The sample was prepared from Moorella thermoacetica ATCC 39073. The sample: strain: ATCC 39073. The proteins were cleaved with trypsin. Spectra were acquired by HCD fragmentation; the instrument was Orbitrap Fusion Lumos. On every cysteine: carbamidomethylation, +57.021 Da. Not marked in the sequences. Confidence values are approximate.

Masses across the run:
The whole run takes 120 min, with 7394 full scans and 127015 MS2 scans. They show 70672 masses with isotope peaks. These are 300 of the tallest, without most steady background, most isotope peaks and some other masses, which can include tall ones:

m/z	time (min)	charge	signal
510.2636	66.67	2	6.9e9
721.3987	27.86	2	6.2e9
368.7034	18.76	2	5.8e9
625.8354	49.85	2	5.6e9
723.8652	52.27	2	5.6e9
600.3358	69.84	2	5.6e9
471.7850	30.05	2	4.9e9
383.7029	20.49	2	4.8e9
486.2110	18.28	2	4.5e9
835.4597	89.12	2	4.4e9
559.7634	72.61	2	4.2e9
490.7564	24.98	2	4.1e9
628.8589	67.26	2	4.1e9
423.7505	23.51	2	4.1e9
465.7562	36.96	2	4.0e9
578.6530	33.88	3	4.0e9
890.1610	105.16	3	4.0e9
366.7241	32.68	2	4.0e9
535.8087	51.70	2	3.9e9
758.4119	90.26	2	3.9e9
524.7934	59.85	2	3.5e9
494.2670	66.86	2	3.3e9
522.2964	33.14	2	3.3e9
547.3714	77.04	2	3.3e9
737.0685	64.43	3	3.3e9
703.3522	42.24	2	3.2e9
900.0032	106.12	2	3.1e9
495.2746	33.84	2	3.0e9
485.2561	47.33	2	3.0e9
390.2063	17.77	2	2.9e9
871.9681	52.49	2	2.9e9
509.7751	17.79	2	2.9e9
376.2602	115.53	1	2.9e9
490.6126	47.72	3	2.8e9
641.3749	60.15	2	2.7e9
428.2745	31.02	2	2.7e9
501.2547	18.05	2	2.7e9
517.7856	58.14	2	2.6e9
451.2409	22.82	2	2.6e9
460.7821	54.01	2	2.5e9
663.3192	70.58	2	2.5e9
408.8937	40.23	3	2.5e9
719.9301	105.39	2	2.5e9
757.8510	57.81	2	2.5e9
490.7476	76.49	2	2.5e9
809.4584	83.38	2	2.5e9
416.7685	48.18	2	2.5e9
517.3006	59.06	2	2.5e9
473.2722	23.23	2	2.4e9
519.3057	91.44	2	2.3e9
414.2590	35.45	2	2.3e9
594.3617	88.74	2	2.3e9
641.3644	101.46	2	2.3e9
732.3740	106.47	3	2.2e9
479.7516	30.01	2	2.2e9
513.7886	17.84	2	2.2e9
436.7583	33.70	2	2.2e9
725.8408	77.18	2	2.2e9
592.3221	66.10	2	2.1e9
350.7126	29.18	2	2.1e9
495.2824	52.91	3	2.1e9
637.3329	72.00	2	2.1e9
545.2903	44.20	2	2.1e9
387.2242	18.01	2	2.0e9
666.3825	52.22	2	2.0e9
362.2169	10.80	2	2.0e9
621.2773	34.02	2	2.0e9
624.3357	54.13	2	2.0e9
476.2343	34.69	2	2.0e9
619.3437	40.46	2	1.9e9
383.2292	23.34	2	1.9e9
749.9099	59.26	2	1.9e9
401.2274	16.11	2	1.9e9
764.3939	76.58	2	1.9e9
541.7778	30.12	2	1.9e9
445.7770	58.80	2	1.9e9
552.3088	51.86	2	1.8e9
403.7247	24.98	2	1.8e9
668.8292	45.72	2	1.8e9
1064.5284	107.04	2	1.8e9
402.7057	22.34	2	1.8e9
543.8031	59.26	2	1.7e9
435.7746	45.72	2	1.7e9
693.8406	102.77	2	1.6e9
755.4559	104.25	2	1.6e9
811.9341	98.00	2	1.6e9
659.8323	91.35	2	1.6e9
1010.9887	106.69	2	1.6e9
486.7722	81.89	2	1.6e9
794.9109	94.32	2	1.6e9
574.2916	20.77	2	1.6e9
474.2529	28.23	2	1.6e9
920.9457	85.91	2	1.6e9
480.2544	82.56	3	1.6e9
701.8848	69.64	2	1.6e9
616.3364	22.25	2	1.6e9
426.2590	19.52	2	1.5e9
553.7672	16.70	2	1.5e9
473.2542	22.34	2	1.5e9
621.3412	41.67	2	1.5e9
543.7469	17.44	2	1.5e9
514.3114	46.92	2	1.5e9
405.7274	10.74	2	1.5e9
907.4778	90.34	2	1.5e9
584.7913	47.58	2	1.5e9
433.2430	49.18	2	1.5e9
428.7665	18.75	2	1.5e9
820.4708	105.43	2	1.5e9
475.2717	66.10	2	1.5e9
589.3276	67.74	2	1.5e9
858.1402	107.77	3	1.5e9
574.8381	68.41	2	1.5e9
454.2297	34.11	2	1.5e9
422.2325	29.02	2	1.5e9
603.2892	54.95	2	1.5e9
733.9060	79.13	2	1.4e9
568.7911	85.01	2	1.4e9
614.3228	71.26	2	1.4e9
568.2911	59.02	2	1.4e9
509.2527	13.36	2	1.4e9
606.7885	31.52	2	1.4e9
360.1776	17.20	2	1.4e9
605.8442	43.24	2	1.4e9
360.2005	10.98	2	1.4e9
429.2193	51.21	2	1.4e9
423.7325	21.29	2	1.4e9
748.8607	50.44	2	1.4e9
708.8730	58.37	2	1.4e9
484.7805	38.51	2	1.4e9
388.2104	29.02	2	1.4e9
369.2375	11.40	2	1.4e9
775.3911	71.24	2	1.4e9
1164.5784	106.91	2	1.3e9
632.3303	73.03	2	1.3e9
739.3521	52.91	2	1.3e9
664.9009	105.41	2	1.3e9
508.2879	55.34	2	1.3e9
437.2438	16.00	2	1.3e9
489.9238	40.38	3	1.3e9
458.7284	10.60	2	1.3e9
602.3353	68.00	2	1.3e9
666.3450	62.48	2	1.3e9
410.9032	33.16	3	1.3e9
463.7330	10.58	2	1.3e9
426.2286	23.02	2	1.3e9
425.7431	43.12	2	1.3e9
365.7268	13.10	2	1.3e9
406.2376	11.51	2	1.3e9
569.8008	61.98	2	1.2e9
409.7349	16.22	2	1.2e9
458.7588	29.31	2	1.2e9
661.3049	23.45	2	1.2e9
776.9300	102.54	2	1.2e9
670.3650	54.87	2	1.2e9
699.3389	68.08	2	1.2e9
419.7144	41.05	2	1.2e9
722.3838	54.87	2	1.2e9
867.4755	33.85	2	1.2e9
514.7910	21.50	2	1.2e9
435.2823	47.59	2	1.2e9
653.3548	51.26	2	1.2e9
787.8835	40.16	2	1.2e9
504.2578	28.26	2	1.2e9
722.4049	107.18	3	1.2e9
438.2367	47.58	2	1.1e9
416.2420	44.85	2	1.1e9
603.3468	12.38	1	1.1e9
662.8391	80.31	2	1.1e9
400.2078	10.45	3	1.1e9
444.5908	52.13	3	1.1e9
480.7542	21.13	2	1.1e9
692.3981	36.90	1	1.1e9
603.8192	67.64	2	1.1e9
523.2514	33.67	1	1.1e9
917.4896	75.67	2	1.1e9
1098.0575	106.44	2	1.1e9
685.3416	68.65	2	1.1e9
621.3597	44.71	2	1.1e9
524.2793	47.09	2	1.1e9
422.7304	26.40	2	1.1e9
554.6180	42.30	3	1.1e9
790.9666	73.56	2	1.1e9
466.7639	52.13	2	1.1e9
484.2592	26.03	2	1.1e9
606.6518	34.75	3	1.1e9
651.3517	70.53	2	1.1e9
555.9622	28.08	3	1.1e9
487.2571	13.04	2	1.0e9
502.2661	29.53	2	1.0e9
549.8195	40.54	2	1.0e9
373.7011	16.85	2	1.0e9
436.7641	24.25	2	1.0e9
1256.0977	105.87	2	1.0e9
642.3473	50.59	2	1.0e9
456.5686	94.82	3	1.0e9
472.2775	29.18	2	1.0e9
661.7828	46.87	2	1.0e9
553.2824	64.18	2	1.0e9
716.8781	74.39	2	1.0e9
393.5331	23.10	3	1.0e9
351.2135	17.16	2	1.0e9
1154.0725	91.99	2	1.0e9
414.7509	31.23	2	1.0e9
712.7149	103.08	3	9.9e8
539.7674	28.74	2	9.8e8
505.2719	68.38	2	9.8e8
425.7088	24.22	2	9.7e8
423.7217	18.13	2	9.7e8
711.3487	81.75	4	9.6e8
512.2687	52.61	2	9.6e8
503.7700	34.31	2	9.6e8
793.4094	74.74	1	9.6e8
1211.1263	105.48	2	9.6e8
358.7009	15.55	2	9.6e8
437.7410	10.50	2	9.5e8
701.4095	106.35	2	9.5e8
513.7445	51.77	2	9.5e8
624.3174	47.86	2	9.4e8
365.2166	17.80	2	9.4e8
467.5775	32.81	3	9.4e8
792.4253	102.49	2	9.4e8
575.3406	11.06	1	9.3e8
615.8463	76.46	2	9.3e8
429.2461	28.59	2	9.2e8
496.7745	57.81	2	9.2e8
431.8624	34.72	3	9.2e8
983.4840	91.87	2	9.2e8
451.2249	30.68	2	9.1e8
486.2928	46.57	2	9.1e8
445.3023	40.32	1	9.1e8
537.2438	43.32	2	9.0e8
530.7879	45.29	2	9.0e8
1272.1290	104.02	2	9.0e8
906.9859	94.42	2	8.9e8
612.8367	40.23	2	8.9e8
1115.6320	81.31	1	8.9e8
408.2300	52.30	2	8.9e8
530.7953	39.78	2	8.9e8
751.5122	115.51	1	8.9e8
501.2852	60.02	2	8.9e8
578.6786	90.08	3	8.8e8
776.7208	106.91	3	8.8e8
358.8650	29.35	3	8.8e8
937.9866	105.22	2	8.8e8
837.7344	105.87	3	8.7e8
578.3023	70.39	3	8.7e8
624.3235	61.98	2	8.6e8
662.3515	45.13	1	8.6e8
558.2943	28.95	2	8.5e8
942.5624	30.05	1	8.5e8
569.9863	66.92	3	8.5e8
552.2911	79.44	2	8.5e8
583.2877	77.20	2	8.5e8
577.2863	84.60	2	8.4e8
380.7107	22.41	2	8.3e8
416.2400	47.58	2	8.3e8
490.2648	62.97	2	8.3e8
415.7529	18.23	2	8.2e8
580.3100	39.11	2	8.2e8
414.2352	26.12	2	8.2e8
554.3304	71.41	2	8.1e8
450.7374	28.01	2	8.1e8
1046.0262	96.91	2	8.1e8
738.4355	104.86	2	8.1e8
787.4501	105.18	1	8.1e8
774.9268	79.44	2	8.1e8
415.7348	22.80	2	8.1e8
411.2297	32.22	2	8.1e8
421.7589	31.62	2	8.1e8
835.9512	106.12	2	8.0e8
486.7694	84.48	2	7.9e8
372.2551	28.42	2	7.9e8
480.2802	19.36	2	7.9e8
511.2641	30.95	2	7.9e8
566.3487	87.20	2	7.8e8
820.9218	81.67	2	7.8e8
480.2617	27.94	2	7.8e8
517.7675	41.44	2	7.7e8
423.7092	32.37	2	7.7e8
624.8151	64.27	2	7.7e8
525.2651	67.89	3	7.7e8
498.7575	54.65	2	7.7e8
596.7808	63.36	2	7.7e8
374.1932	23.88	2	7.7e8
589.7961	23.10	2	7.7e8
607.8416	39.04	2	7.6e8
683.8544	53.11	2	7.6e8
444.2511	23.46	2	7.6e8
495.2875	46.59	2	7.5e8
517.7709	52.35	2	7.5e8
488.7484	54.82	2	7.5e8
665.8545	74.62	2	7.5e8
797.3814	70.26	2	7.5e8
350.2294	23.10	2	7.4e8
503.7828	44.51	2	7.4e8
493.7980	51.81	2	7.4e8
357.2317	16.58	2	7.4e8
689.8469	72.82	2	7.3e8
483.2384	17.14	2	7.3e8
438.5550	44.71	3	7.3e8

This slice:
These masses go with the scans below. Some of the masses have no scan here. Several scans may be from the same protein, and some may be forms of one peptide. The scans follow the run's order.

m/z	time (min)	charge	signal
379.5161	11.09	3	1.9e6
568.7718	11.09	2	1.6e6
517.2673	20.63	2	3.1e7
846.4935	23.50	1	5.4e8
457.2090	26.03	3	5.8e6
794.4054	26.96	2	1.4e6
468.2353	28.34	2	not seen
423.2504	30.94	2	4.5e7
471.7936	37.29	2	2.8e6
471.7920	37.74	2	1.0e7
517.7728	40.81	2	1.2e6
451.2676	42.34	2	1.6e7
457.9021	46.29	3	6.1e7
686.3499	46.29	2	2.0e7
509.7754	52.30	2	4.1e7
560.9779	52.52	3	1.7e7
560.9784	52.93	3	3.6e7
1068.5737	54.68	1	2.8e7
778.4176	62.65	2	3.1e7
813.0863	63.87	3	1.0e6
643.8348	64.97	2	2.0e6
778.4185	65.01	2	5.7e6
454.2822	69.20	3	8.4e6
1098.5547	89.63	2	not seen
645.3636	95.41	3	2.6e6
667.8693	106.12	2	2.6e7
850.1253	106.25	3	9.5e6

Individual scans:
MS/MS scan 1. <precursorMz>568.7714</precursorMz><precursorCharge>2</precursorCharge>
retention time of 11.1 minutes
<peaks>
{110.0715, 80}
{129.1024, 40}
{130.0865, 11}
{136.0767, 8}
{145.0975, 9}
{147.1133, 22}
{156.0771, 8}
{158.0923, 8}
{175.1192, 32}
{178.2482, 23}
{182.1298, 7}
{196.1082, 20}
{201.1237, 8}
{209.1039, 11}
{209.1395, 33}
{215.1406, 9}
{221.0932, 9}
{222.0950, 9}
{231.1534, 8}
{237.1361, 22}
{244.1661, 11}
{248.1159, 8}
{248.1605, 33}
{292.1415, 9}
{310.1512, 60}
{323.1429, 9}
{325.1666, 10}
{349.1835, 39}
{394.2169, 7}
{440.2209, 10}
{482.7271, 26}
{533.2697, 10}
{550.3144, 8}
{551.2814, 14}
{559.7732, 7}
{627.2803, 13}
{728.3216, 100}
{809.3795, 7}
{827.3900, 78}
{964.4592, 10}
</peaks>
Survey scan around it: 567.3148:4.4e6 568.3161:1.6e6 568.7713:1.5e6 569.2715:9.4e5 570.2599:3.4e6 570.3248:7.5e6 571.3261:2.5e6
Assigned peaks: 175.1192 is y1 | 349.1835 is y3 | 627.2803 is y5 | 728.3216 is y6 | 827.3900 is y7 | 482.7271 is y8²⁺ | 310.1512 is b3 | 158.0923 is y1-NH3 | 809.3795 is y7-H2O | 292.1415 is b3-H2O | 145.0975 is a2 | 201.1237 is int(VT) | 209.1039 is int(AH) | 209.1395 is int(HV-CO) | 237.1361 is int(HV) | 110.0715 is imm(H) | 136.0767 is imm(Y)
Candidate peptides:
1) TAHVTYDSSR [99%]
Source protein: Copper chaperone CopZ (Moth_2419, Q2RFT8)

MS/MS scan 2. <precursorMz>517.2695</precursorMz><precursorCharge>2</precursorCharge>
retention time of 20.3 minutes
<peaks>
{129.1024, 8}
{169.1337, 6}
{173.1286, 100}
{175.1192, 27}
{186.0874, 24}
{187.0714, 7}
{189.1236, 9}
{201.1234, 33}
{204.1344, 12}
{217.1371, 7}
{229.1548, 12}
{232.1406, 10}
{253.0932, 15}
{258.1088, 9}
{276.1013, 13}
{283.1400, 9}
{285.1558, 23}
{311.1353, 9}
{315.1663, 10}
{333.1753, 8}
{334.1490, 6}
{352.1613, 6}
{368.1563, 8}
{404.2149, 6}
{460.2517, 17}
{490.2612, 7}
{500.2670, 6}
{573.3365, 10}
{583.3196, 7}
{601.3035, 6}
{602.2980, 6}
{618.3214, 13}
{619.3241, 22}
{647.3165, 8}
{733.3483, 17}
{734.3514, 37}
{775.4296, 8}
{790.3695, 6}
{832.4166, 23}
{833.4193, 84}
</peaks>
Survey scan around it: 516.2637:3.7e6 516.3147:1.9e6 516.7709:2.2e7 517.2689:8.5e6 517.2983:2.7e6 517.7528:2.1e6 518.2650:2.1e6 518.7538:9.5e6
Assigned peaks: 175.1192 is y1 | 490.2612 is y4 | 618.3214 is y5 | 733.3483 is y6 | 832.4166 is y7 | 201.1234 is b2 | 173.1286 is a2 | 619.3241 is y5 13C | 734.3514 is y6 13C | 833.4193 is y7 13C
Candidate peptides:
1) TVVDQTVDR isolated at M+1 [85%]
Source protein: Protein translocase subunit SecA (secA, Q2RLX5)

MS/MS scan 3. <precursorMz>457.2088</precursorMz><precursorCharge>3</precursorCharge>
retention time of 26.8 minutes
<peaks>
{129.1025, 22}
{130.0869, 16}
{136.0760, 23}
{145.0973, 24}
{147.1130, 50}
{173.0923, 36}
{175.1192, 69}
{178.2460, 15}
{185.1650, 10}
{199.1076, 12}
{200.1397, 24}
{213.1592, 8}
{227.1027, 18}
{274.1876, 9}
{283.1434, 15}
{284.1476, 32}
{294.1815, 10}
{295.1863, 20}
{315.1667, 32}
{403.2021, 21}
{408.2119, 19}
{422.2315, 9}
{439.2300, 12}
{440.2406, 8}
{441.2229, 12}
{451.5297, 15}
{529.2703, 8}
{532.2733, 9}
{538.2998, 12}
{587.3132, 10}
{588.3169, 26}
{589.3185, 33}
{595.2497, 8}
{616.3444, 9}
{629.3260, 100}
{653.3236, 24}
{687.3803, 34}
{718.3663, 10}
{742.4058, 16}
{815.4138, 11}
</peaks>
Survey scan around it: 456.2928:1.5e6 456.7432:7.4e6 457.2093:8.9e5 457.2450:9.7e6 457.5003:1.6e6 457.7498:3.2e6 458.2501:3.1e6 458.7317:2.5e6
Assigned peaks: -
Candidate peptides: none found

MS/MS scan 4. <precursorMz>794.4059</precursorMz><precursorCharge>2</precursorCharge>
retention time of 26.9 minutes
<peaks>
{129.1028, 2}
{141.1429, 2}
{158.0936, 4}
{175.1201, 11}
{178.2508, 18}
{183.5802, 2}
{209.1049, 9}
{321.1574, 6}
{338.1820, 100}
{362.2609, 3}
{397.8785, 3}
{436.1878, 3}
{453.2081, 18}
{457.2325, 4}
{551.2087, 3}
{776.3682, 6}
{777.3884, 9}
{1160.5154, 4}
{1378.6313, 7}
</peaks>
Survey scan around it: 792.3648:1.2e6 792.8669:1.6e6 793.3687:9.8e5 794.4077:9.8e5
Assigned peaks: -
Candidate peptides: unknown

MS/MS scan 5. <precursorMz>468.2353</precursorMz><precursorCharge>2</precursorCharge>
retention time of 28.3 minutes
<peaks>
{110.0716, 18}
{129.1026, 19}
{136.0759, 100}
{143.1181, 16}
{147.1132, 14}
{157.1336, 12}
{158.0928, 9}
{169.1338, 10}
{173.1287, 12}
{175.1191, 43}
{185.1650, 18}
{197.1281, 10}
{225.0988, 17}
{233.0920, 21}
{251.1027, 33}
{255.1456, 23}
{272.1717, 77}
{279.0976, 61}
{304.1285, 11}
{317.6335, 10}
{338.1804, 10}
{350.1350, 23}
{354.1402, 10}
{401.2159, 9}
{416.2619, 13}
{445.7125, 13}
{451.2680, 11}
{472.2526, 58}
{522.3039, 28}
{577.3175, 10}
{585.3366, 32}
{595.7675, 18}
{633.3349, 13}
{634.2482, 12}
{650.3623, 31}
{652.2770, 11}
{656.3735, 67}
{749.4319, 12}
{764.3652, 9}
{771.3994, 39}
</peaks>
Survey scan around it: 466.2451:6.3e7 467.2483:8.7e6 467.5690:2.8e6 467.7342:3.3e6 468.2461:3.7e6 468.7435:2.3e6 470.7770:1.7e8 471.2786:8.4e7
Assigned peaks: -
Candidate peptides: unassigned
Several fragments fit a peptide of similar m/z: YDALAEPR, charge 2, m/z 467.74; its peaks: 175.1191 is y1 | 272.1717 is y2 | 279.0976 is b2 | 350.1350 is b3 | 401.2159 is y3 | 472.2526 is y4 | 585.3366 is y5 | 656.3735 is y6 | 771.3994 is y7

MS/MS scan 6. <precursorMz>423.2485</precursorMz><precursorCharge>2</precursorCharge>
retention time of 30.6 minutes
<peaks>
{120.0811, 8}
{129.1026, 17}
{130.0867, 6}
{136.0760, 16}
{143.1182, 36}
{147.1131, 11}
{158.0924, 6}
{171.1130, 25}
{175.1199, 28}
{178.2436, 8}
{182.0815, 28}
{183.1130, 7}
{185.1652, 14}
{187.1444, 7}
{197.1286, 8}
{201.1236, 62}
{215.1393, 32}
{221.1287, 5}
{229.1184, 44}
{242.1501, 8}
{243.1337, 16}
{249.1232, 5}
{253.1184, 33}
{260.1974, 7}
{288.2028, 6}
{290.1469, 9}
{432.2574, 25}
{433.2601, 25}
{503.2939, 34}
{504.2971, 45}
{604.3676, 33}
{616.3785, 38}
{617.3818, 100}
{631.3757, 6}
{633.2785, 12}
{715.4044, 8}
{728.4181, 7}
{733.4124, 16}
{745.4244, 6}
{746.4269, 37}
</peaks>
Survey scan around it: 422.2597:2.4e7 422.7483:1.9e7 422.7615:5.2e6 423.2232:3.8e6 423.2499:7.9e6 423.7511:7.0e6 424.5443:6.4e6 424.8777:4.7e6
Assigned peaks: -
Candidate peptides: not identified

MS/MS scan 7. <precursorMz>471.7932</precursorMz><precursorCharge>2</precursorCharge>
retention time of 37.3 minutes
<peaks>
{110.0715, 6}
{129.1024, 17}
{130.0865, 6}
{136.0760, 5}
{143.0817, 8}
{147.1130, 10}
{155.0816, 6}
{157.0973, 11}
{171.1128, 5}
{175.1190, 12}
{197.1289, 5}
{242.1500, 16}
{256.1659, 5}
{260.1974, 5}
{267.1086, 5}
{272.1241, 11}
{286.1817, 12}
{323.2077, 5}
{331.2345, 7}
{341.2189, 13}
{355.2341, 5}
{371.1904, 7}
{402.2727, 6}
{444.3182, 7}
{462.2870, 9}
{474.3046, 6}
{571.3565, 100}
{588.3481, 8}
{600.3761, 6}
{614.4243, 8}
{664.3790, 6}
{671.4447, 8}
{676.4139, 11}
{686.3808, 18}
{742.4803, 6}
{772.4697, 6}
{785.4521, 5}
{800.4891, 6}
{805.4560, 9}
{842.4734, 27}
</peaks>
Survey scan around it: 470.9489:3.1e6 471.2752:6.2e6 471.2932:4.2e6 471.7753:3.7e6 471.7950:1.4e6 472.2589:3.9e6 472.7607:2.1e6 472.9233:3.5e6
Assigned peaks: 175.1190 is y1 | 588.3481 is y6 | 772.4697 is y8 | 171.1128 is b2 | 242.1500 is b3 | 355.2341 is b4
Candidate peptides:
1) VAALAASLAR [90%]
Source protein: SAM (And some other nucleotide) binding protein (Moth_1090, Q2RJI5)
Likely interfering peptide: VGVDPSVIR, charge 2, m/z 471.27; its peaks: 157.0973 is b2 | 256.1659 is b3 | 371.1904 is b4 | 474.3046 is y4 | 571.3565 is y5 | 686.3808 is y6 | 785.4521 is y7 | 842.4734 is y8

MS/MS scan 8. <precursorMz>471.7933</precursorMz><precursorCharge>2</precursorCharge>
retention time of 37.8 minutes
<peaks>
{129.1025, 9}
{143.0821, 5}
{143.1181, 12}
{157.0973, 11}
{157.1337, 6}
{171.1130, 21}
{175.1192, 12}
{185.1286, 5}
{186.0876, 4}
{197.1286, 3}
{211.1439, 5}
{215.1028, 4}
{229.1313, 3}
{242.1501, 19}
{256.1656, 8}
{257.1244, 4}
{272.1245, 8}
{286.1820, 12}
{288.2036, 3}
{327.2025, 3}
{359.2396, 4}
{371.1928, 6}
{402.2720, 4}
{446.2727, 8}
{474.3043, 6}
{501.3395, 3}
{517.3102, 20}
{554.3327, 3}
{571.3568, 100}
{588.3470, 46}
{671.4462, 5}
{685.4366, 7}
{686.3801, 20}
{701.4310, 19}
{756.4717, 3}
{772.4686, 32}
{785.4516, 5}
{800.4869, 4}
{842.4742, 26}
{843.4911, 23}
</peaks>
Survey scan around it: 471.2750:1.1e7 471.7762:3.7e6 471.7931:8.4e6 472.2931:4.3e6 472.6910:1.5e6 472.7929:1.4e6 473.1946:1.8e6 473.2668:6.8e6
The same precursor as scan 7. Recurring here: scan 7's b2, b3, y1, y6 and y8.
Assigned peaks: 175.1192 is y1 | 359.2396 is y3 | 446.2727 is y4 | 517.3102 is y5 | 588.3470 is y6 | 701.4310 is y7 | 772.4686 is y8 | 171.1130 is b2 | 242.1501 is b3 | 229.1313 is y2-NH3 | 143.1181 is a2 | 143.0821 is int(AA) | 157.1337 is int(AL-CO) | 185.1286 is int(AL) | 327.2025 is int(AALA)
Candidate peptides:
1) VAALAASLAR [90%]
Source protein: SAM (And some other nucleotide) binding protein (Moth_1090, Q2RJI5)
Likely interfering peptide: VGVDPSVIR, charge 2, m/z 471.28; its peaks: 157.0973 is b2 | 256.1656 is b3 | 288.2036 is y2 | 371.1928 is b4 | 474.3043 is y4 | 571.3568 is y5 | 686.3801 is y6 | 785.4516 is y7 | 842.4742 is y8

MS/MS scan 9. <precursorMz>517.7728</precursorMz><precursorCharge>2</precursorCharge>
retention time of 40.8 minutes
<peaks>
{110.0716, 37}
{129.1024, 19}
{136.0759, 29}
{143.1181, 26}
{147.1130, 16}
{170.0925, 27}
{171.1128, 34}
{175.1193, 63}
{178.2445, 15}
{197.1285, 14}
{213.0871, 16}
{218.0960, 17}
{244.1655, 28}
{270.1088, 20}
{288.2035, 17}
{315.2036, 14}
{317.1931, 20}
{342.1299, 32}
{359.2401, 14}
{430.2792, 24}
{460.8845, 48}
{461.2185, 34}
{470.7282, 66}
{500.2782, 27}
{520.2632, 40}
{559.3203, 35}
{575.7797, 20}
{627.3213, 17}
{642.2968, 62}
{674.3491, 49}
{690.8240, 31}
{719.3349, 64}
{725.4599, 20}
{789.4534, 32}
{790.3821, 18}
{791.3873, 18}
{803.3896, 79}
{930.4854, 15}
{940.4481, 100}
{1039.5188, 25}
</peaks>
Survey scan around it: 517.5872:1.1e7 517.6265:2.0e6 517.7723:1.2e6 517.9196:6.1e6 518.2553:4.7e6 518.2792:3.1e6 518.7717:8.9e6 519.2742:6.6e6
Assigned peaks: 147.1130 is y1 | 244.1655 is y2 | 315.2036 is y3 | 789.4534 is y7 | 791.3873 is b7 | 129.1024 is y1-H2O | 725.4599 is y7-CH4SO | 218.0960 is a2
Candidate peptides:
1) NMTM(ox)ILAPK [90%]
Source protein: Translation initiation factor IF-3 (infC, Q2RHN0)

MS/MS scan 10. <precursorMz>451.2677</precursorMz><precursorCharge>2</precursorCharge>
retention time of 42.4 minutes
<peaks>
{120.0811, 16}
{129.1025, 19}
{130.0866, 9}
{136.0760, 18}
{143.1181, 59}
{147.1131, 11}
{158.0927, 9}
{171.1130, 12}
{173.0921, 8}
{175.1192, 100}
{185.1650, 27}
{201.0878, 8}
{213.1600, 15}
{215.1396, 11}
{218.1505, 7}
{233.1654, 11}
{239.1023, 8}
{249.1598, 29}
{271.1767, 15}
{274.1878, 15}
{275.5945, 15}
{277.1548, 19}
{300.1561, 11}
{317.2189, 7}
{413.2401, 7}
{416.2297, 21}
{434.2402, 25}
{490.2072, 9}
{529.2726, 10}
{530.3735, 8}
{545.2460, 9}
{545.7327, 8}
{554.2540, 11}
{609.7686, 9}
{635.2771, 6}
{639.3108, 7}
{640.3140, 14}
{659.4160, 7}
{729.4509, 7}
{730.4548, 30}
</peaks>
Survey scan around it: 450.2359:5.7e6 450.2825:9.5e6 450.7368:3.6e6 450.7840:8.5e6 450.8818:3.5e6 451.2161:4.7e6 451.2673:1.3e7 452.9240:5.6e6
Assigned peaks: -
Candidate peptides: none found

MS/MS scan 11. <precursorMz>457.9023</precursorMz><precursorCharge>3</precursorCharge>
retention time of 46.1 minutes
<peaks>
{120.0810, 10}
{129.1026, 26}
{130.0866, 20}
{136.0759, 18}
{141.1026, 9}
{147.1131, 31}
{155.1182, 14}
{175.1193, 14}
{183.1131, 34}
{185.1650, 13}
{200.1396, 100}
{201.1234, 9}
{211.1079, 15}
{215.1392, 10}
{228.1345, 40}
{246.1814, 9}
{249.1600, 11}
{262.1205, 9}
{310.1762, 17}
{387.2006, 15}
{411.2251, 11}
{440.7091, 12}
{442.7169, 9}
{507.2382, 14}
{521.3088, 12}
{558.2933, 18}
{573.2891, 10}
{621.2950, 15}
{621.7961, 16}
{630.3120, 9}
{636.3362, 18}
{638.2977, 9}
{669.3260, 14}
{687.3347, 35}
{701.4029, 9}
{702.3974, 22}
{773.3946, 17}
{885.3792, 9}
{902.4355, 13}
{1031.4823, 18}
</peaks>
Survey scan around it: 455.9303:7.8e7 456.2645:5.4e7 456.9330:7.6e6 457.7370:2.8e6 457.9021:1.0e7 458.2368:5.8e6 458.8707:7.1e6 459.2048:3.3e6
Assigned peaks: 147.1131 is y1 | 246.1814 is y2 | 521.3088 is y4 | 636.3362 is y5 | 773.3946 is y6 | 387.2006 is y6²⁺ | 902.4355 is y7 | 1031.4823 is y8 | 228.1345 is b2 | 129.1026 is y1-H2O | 130.0866 is y1-NH3 | 442.7169 is y7-H2O²⁺ | 507.2382 is y8-H2O²⁺ | 621.2950 is y10-NH3²⁺ | 211.1079 is b2-NH3 | 200.1396 is a2 | 120.0810 is imm(F) | 621.7961 is y10-NH3²⁺ 13C
Candidate peptides:
1) LNIEEHDFQVK [99%]
Source protein: Translation initiation factor IF-3 (infC, Q2RHN0)

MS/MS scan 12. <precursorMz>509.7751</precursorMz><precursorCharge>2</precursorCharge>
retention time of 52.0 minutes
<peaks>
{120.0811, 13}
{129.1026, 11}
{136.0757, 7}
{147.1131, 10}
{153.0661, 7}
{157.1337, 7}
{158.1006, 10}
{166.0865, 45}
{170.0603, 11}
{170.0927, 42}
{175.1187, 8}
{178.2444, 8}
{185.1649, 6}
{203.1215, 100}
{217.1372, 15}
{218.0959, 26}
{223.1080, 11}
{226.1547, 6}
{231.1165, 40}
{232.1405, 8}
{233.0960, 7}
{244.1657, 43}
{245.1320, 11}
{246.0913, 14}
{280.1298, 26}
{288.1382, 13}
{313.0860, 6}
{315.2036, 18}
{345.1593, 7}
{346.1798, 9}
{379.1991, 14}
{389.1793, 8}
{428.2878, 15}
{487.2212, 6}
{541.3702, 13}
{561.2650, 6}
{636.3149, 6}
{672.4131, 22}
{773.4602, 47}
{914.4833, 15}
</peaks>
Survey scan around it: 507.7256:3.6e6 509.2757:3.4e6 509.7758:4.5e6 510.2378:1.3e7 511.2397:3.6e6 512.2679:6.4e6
Relative to scan 9, the neutral mass is about 16.00 Da lighter. Recurring here: scan 9's y1, y2 and y3. Shifted by that mass: scan 9's y7 to 773.4602.
Assigned peaks: 147.1131 is y1 | 244.1657 is y2 | 315.2036 is y3 | 428.2878 is y4 | 541.3702 is y5 | 672.4131 is y6 | 773.4602 is y7 | 246.0913 is b2 | 129.1026 is y1-H2O | 226.1547 is y2-H2O | 218.0959 is a2 | 346.1798 is int(TMI)
Candidate peptides:
1) NMTMILAPK [99%]
Source protein: Translation initiation factor IF-3 (infC, Q2RHN0)

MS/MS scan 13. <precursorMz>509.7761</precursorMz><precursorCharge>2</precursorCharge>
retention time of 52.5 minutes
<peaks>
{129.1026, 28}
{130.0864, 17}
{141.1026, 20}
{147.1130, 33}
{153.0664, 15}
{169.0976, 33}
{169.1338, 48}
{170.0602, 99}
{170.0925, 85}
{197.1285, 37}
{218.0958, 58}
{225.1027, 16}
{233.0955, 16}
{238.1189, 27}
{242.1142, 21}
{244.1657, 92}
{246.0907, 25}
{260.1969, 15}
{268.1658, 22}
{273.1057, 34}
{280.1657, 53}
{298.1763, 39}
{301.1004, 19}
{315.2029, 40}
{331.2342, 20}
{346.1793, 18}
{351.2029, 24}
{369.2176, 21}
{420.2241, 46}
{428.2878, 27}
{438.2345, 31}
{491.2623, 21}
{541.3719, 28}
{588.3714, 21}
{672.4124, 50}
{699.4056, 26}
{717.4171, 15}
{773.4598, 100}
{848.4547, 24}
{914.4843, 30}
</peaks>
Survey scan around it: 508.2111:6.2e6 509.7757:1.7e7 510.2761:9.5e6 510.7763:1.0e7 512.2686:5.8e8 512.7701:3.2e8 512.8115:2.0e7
Same precursor as scan 12 and at about the same time. Recurring here: scan 12's b2, y1, y2, y3, y4, y5, y6 and y7.
Assigned peaks: 147.1130 is y1 | 244.1657 is y2 | 315.2029 is y3 | 428.2878 is y4 | 541.3719 is y5 | 672.4124 is y6 | 773.4598 is y7 | 246.0907 is b2 | 129.1026 is y1-H2O | 130.0864 is y1-NH3 | 298.1763 is y3-NH3 | 218.0958 is a2 | 346.1793 is int(TMI)
Candidate peptides:
1) NMTMILAPK [99%]
Source protein: Translation initiation factor IF-3 (infC, Q2RHN0)

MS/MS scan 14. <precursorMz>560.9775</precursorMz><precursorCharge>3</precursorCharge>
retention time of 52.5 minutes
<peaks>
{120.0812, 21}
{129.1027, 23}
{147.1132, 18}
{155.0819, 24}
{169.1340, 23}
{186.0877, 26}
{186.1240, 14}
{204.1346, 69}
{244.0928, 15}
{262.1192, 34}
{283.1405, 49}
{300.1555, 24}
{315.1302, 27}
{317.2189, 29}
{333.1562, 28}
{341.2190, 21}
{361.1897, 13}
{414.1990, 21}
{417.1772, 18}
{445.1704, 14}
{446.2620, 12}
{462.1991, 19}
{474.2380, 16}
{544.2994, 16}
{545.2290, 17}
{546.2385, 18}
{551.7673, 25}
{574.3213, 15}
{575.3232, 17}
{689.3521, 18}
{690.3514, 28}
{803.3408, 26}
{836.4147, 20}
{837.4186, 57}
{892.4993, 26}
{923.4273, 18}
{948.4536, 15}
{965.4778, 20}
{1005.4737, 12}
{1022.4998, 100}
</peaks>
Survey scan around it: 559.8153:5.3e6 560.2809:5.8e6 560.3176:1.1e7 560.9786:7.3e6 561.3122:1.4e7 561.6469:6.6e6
Assigned peaks: 147.1132 is y1 | 341.2190 is y3 | 414.1990 is b4 | 129.1027 is y1-H2O
Candidate peptides:
1) VADQVADLASIEKPPK [60%]
Source protein: Translation initiation factor IF-3 (infC, Q2RHN0), if the peptide is right

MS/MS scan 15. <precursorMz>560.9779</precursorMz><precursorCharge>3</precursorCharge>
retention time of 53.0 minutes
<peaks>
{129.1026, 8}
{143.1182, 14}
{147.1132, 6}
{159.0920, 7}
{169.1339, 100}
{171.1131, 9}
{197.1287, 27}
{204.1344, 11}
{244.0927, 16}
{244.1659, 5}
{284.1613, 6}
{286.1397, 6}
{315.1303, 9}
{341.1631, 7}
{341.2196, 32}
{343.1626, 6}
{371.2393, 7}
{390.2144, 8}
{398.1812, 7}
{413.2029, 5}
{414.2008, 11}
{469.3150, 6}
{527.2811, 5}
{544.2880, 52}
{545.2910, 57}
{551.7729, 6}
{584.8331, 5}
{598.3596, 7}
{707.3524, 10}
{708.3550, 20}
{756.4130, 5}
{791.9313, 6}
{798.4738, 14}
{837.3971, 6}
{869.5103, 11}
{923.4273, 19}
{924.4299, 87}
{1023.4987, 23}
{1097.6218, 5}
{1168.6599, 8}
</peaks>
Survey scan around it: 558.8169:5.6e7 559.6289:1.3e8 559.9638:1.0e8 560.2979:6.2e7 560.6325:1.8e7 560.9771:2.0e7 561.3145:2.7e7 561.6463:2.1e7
Assigned peaks: 147.1132 is y1 | 244.1659 is y2 | 341.2196 is y3 | 469.3150 is y4 | 598.3596 is y5 | 798.4738 is y7 | 869.5103 is y8 | 1097.6218 is y10 | 1168.6599 is y11 | 584.8331 is y11²⁺ | 171.1131 is b2 | 286.1397 is b3 | 414.2008 is b4 | 129.1026 is y1-H2O | 143.1182 is a2 | 315.1303 is int(ADQ) | 343.1626 is int(DQV)
Candidate peptides:
1) VADQVADLASIEKPPK [99%]
Source protein: Translation initiation factor IF-3 (infC, Q2RHN0)

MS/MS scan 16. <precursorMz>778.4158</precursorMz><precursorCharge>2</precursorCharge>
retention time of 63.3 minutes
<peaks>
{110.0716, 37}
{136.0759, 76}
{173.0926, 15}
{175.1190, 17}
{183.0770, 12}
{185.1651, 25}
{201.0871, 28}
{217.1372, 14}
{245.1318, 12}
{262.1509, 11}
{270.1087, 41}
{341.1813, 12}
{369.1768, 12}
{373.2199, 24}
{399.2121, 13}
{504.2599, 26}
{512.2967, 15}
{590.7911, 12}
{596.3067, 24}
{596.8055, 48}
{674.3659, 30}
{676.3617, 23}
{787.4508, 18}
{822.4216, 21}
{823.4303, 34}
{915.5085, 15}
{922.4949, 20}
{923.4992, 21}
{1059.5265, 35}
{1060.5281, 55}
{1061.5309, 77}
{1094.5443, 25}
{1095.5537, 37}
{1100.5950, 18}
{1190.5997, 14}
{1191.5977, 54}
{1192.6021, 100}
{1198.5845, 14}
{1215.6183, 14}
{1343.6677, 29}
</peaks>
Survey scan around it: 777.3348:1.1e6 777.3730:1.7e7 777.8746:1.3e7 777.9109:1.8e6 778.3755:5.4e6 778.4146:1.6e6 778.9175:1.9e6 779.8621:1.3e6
Assigned peaks: 175.1190 is y1 | 373.2199 is y3 | 504.2599 is y4 | 674.3659 is y6 | 787.4508 is y7 | 915.5085 is y8 | 1100.5950 is y10 | 1215.6183 is y11 | 1343.6677 is y13 | 1198.5845 is y11-NH3 | 185.1651 is a2
Candidate peptides:
1) LVGADGQQLGIMPTR [99%]
Source protein: Translation initiation factor IF-3 (infC, Q2RHN0)

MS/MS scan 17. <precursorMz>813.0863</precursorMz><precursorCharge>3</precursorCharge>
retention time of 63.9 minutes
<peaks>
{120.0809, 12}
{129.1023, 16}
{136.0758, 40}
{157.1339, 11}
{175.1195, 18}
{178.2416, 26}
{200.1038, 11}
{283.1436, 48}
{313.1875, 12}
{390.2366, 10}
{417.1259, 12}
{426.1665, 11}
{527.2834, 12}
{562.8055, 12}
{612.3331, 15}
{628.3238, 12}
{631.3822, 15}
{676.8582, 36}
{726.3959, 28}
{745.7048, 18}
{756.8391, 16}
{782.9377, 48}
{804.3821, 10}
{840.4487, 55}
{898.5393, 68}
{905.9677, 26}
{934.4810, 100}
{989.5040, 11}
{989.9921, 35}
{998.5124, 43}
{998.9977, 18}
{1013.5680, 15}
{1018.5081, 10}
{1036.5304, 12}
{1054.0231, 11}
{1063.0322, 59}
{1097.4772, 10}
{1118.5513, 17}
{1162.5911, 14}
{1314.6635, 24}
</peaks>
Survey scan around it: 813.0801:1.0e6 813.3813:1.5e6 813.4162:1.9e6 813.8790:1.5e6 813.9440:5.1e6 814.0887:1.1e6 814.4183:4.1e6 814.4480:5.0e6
Assigned peaks: 175.1195 is y1 | 628.3238 is y5 | 527.2834 is y9²⁺ | 562.8055 is y10²⁺ | 612.3331 is y11²⁺ | 676.8582 is y12²⁺ | 726.3959 is y13²⁺ | 782.9377 is y14²⁺ | 840.4487 is y15²⁺ | 905.9677 is y16²⁺ | 934.4810 is y17²⁺ | 998.5124 is y18²⁺ | 1063.0322 is y19²⁺ | 1162.5911 is y21²⁺ | 313.1875 is b3 | 1036.5304 is y9-NH3 | 989.5040 is y18-H2O²⁺ | 989.9921 is y18-NH3²⁺ | 1054.0231 is y19-H2O²⁺ | 1118.5513 is y20-NH3²⁺ | 157.1339 is a2 | 200.1038 is int(AQ)
Candidate peptides:
1) IAQEQGMDLVEVAPTARPPVCR [99%]
Source protein: Translation initiation factor IF-3 (infC, Q2RHN0)

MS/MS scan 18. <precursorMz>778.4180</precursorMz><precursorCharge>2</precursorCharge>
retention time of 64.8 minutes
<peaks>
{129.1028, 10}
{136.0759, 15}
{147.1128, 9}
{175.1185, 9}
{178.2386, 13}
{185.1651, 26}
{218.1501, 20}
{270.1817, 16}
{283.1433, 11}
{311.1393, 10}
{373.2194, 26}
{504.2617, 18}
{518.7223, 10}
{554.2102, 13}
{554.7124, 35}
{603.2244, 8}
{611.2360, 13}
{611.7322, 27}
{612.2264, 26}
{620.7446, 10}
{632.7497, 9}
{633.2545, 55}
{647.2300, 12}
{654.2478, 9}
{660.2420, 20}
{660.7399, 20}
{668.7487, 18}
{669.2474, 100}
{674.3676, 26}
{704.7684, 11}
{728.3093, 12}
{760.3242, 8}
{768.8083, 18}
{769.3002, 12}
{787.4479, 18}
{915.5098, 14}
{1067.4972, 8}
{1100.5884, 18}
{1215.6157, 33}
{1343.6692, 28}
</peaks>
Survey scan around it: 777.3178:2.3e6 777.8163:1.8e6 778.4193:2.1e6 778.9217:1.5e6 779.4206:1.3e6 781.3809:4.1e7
Same precursor as scan 16, but 2 min later. Recurring here: that scan's y3, y4, y6, y7, y8, y10, y11 and y13.
Assigned peaks: 175.1185 is y1 | 373.2194 is y3 | 504.2617 is y4 | 674.3676 is y6 | 787.4479 is y7 | 915.5098 is y8 | 1100.5884 is y10 | 1215.6157 is y11 | 1343.6692 is y13 | 270.1817 is b3 | 185.1651 is a2
Candidate peptides:
1) LVGADGQQLGIMPTR [99%]
Source protein: Translation initiation factor IF-3 (infC, Q2RHN0)

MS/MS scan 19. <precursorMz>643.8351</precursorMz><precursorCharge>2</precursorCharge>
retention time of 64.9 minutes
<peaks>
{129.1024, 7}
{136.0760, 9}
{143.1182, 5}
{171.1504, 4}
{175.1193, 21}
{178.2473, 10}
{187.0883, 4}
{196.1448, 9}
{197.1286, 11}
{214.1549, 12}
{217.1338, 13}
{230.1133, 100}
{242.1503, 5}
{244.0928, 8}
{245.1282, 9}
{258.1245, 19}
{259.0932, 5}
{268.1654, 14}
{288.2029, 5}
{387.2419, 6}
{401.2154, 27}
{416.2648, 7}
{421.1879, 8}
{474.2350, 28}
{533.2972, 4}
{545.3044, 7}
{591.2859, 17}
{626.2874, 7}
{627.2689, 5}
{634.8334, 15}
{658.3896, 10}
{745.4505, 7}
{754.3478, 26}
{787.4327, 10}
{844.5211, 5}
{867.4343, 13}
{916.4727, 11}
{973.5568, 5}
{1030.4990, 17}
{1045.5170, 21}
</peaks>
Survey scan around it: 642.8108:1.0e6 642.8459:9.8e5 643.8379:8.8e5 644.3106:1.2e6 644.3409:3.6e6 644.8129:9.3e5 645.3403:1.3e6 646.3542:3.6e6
Assigned peaks: 175.1193 is y1 | 288.2029 is y2 | 416.2648 is y3 | 545.3044 is y4 | 658.3896 is y5 | 787.4327 is y6 | 916.4727 is y7 | 1045.5170 is y8 | 242.1503 is b2 | 214.1549 is a2 | 634.8334 is precursor-H2O²⁺
Candidate peptides:
1) QIEEELEQLR [99%]
Source protein: Radical SAM (Moth_1235, Q2RJ40)

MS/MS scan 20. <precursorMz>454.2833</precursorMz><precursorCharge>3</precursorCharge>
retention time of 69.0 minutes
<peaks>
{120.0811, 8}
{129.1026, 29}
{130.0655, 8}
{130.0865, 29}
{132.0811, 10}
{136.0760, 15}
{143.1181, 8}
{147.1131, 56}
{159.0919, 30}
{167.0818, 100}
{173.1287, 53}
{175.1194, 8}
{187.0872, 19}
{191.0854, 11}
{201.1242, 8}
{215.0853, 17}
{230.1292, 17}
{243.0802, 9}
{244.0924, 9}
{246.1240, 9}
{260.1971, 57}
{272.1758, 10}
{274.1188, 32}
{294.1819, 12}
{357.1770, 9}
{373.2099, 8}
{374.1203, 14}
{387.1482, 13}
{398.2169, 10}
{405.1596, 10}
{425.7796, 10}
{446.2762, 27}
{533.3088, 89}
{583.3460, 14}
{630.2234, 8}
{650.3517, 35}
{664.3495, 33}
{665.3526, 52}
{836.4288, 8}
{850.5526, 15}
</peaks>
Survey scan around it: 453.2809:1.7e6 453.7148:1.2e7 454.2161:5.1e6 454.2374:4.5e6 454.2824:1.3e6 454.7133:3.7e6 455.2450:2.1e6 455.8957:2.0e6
Assigned peaks: 147.1131 is y1 | 260.1971 is y2 | 850.5526 is y7 | 425.7796 is y7²⁺ | 201.1242 is b2 | 129.1026 is y1-H2O | 130.0865 is y1-NH3 | 173.1287 is a2
Candidate peptides:
1) SLNPVHIVQLIK [90%]
Source protein: SAM (And some other nucleotide) binding protein (Moth_1090, Q2RJI5)

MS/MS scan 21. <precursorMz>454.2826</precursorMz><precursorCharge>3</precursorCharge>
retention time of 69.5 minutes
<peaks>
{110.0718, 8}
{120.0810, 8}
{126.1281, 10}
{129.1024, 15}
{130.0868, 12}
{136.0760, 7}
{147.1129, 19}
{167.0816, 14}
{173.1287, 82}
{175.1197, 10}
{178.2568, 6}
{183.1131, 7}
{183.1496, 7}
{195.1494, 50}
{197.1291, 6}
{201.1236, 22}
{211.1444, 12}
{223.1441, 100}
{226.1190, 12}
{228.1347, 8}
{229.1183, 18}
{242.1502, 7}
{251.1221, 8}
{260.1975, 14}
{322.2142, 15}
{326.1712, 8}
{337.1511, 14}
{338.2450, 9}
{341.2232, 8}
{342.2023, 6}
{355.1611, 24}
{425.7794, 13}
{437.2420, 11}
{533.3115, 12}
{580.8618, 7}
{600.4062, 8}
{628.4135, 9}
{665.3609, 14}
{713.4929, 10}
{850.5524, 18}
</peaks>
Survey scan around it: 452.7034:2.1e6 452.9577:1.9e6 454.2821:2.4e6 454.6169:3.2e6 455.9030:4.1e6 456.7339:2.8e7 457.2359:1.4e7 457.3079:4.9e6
Same precursor as scan 20. The peaks in common include scan 20's b2, y1, y2, y7 and y7²⁺.
Assigned peaks: 147.1129 is y1 | 260.1975 is y2 | 600.4062 is y5 | 713.4929 is y6 | 850.5524 is y7 | 425.7794 is y7²⁺ | 580.8618 is y10²⁺ | 201.1236 is b2 | 129.1024 is y1-H2O | 130.0868 is y1-NH3 | 183.1131 is b2-H2O | 173.1287 is a2 | 110.0718 is imm(H)
Candidate peptides:
1) SLNPVHIVQLIK [99%]
Source protein: SAM (And some other nucleotide) binding protein (Moth_1090, Q2RJI5)

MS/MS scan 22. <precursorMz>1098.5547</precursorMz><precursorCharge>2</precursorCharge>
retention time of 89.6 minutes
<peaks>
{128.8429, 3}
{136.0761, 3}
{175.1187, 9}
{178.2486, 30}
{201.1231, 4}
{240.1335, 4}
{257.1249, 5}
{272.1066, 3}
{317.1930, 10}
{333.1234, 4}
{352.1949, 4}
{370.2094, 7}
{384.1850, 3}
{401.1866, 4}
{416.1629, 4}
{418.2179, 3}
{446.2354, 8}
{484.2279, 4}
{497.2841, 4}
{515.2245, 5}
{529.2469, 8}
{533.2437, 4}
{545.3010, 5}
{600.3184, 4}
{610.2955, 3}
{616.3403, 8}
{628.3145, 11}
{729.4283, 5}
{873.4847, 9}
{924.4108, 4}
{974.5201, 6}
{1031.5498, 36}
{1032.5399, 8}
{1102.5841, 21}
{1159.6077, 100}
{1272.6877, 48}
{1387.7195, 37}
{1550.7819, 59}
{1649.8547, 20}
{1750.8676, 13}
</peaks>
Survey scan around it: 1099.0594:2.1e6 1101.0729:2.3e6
Assigned peaks: 175.1187 is y1 | 317.1930 is y3 | 446.2354 is y4 | 545.3010 is y5 | 616.3403 is y6 | 729.4283 is y7 | 873.4847 is y9 | 974.5201 is y10 | 1031.5498 is y11 | 1102.5841 is y12 | 1159.6077 is y13 | 1272.6877 is y14 | 1387.7195 is y15 | 1550.7819 is y16 | 1649.8547 is y17 | 924.4108 is b9 | 1750.8676 is b19 | 240.1335 is b3-H2O | 529.2469 is b6-H2O | 628.3145 is b7-H2O | 201.1231 is int(TV) | 333.1234 is int(GSGM) | 136.0761 is imm(Y)
Candidate peptides:
1) LGSGMTVYDIGAGTGSLAVEAAR [99%]
Source protein: SAM (And some other nucleotide) binding protein (Moth_1090, Q2RJI5)

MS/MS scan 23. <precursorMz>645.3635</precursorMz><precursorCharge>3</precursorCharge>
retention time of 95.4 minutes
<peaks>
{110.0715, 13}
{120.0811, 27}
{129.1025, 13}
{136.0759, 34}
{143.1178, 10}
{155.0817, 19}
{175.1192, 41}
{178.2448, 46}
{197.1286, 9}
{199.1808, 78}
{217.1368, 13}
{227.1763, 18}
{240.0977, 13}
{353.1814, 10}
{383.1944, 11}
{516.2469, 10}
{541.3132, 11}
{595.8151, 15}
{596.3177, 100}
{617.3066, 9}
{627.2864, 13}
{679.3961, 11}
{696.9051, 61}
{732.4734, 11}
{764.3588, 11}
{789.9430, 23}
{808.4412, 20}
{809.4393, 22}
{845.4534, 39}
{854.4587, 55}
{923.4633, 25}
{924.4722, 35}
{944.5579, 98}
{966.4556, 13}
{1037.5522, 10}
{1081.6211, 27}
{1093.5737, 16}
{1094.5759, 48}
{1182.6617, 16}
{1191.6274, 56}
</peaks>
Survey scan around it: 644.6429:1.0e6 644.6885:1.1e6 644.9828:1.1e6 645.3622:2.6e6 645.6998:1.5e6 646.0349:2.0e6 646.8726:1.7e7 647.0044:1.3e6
Assigned peaks: 175.1192 is y1 | 732.4734 is y6 | 944.5579 is y8 | 1081.6211 is y9 | 541.3132 is y9²⁺ | 1182.6617 is y10 | 696.9051 is y12²⁺ | 789.9430 is y14²⁺ | 854.4587 is y15²⁺ | 227.1763 is b2 | 845.4534 is y15-H2O²⁺ | 199.1808 is a2 | 110.0715 is imm(H) | 120.0811 is imm(F)
Candidate peptides:
1) LIEGEPLTHPDFLAIIR [99%]
Source protein: Radical SAM (Moth_1235, Q2RJ40)

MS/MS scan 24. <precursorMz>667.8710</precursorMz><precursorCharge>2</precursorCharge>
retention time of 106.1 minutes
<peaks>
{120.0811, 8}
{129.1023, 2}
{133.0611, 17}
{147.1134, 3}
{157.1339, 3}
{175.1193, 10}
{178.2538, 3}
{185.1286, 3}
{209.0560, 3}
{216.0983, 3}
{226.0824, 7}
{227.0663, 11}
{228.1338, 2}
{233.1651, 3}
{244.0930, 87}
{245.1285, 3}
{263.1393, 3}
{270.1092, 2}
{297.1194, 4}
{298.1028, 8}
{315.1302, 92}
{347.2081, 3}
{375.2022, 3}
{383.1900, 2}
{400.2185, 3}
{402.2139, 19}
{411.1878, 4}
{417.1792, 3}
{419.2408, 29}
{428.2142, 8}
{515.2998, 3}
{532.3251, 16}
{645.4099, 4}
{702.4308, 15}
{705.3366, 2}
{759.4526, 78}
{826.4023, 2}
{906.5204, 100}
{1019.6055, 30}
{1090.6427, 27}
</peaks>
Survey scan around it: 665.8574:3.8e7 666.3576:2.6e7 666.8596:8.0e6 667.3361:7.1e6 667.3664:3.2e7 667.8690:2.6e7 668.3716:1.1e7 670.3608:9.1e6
Assigned peaks: 175.1193 is y1 | 419.2408 is y3 | 532.3251 is y4 | 645.4099 is y5 | 759.4526 is y6 | 1019.6055 is y8 | 1090.6427 is y9 | 402.2139 is y3-NH3 | 515.2998 is y4-NH3 | 375.2022 is int(FIN) | 120.0811 is imm(F)
Candidate peptides:
1) M(ox)PAFINLLFPR [90%]
Source protein: DNA utilization protein GntX (Maut_00240, A0AAC9MSU2, Neomoorella thermoacetica)
Likely interfering peptide: DQALFGGILPFR, charge 2, m/z 667.37; its peaks: 244.0930 is b2 | 315.1302 is b3 | 428.2142 is b4 | 702.4308 is y6 | 906.5204 is y8

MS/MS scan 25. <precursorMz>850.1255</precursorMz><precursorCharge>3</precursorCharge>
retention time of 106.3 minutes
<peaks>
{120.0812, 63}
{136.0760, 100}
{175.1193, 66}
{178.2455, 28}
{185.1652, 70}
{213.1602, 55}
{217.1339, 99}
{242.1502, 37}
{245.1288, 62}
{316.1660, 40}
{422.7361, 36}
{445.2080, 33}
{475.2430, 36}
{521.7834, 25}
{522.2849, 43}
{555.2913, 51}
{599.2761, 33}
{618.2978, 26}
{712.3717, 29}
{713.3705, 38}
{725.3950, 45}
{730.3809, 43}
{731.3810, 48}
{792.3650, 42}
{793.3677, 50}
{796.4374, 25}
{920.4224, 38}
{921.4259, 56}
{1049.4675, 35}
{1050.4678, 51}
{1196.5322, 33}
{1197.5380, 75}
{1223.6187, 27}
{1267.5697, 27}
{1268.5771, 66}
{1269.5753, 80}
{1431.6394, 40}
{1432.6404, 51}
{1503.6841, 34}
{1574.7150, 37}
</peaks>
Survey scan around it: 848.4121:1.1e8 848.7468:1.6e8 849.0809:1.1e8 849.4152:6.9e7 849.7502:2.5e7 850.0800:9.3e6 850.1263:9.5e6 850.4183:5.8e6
Assigned peaks: 175.1193 is y1 | 555.2913 is y5 | 725.3950 is y7 | 796.4374 is y8 | 120.0812 is imm(F)
Candidate peptides:
1) FNLGNLQVVAGEAPEVLAGLPAPDR isolated at M+1 [55%]
Source protein: SAM (And some other nucleotide) binding protein (Moth_1090, Q2RJI5), if the peptide is right

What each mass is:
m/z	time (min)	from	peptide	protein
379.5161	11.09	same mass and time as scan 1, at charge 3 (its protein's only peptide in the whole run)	TAHVTYDSSR	Copper chaperone CopZ (Q2RFT8) (rests on one peptide)
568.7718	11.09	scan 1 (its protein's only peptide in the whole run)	TAHVTYDSSR	Copper chaperone CopZ (Q2RFT8) (rests on one peptide)
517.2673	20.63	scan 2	TVVDQTVDR isolated at M+1	secA
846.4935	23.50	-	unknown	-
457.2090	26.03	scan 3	unknown	-
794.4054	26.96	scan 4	unknown	-
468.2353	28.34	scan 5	unknown	-
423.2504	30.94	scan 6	unknown	-
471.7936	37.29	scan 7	VAALAASLAR	SAM (And some other nucleotide) binding protein (Q2RJI5)
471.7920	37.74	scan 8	VAALAASLAR	SAM (And some other nucleotide) binding protein (Q2RJI5)
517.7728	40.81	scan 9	NMTM(ox)ILAPK	infC
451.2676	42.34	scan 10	unknown	-
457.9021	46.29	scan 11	LNIEEHDFQVK	infC
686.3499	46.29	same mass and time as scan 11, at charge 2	LNIEEHDFQVK	infC
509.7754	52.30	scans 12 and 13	NMTMILAPK	infC
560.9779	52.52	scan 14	VADQVADLASIEKPPK (uncertain)	infC, if the peptide is right
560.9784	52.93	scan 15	VADQVADLASIEKPPK	infC
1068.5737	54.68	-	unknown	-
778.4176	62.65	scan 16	LVGADGQQLGIMPTR	infC
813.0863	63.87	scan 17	IAQEQGMDLVEVAPTARPPVCR	infC
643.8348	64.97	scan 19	QIEEELEQLR	Radical SAM (Q2RJ40)
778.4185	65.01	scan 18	LVGADGQQLGIMPTR	infC
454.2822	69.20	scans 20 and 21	SLNPVHIVQLIK	SAM (And some other nucleotide) binding protein (Q2RJI5)
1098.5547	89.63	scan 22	LGSGMTVYDIGAGTGSLAVEAAR	SAM (And some other nucleotide) binding protein (Q2RJI5)
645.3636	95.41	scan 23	LIEGEPLTHPDFLAIIR	Radical SAM (Q2RJ40)
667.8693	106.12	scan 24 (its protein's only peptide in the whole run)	M(ox)PAFINLLFPR	DNA utilization protein GntX (A0AAC9MSU2) (rests on one peptide)
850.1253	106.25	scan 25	FNLGNLQVVAGEAPEVLAGLPAPDR isolated at M+1 (uncertain)	SAM (And some other nucleotide) binding protein (Q2RJI5), if the peptide is right

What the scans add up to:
- Scans 7, 8, 20, 21 and 22: 3 peptides of SAM (And some other nucleotide) binding protein (Moth_1090, Q2RJI5). These scans cover residues 40-62, 164-173 and 185-196 of its 197 residues. Scan 25 may belong here too.
- Scans 9, 11, 12, 13, 15, 16, 17 and 18: 5 peptides of Translation initiation factor IF-3 (infC, Q2RHN0). These scans cover residues 3-17, 22-43, 77-87, 125-140 and 145-153 of its 154 residues. Scan 14 may belong here too.
- Scans 19 and 23: 2 peptides of Radical SAM (Moth_1235, Q2RJ40). These scans cover residues 74-90 and 219-228 of its 470 residues.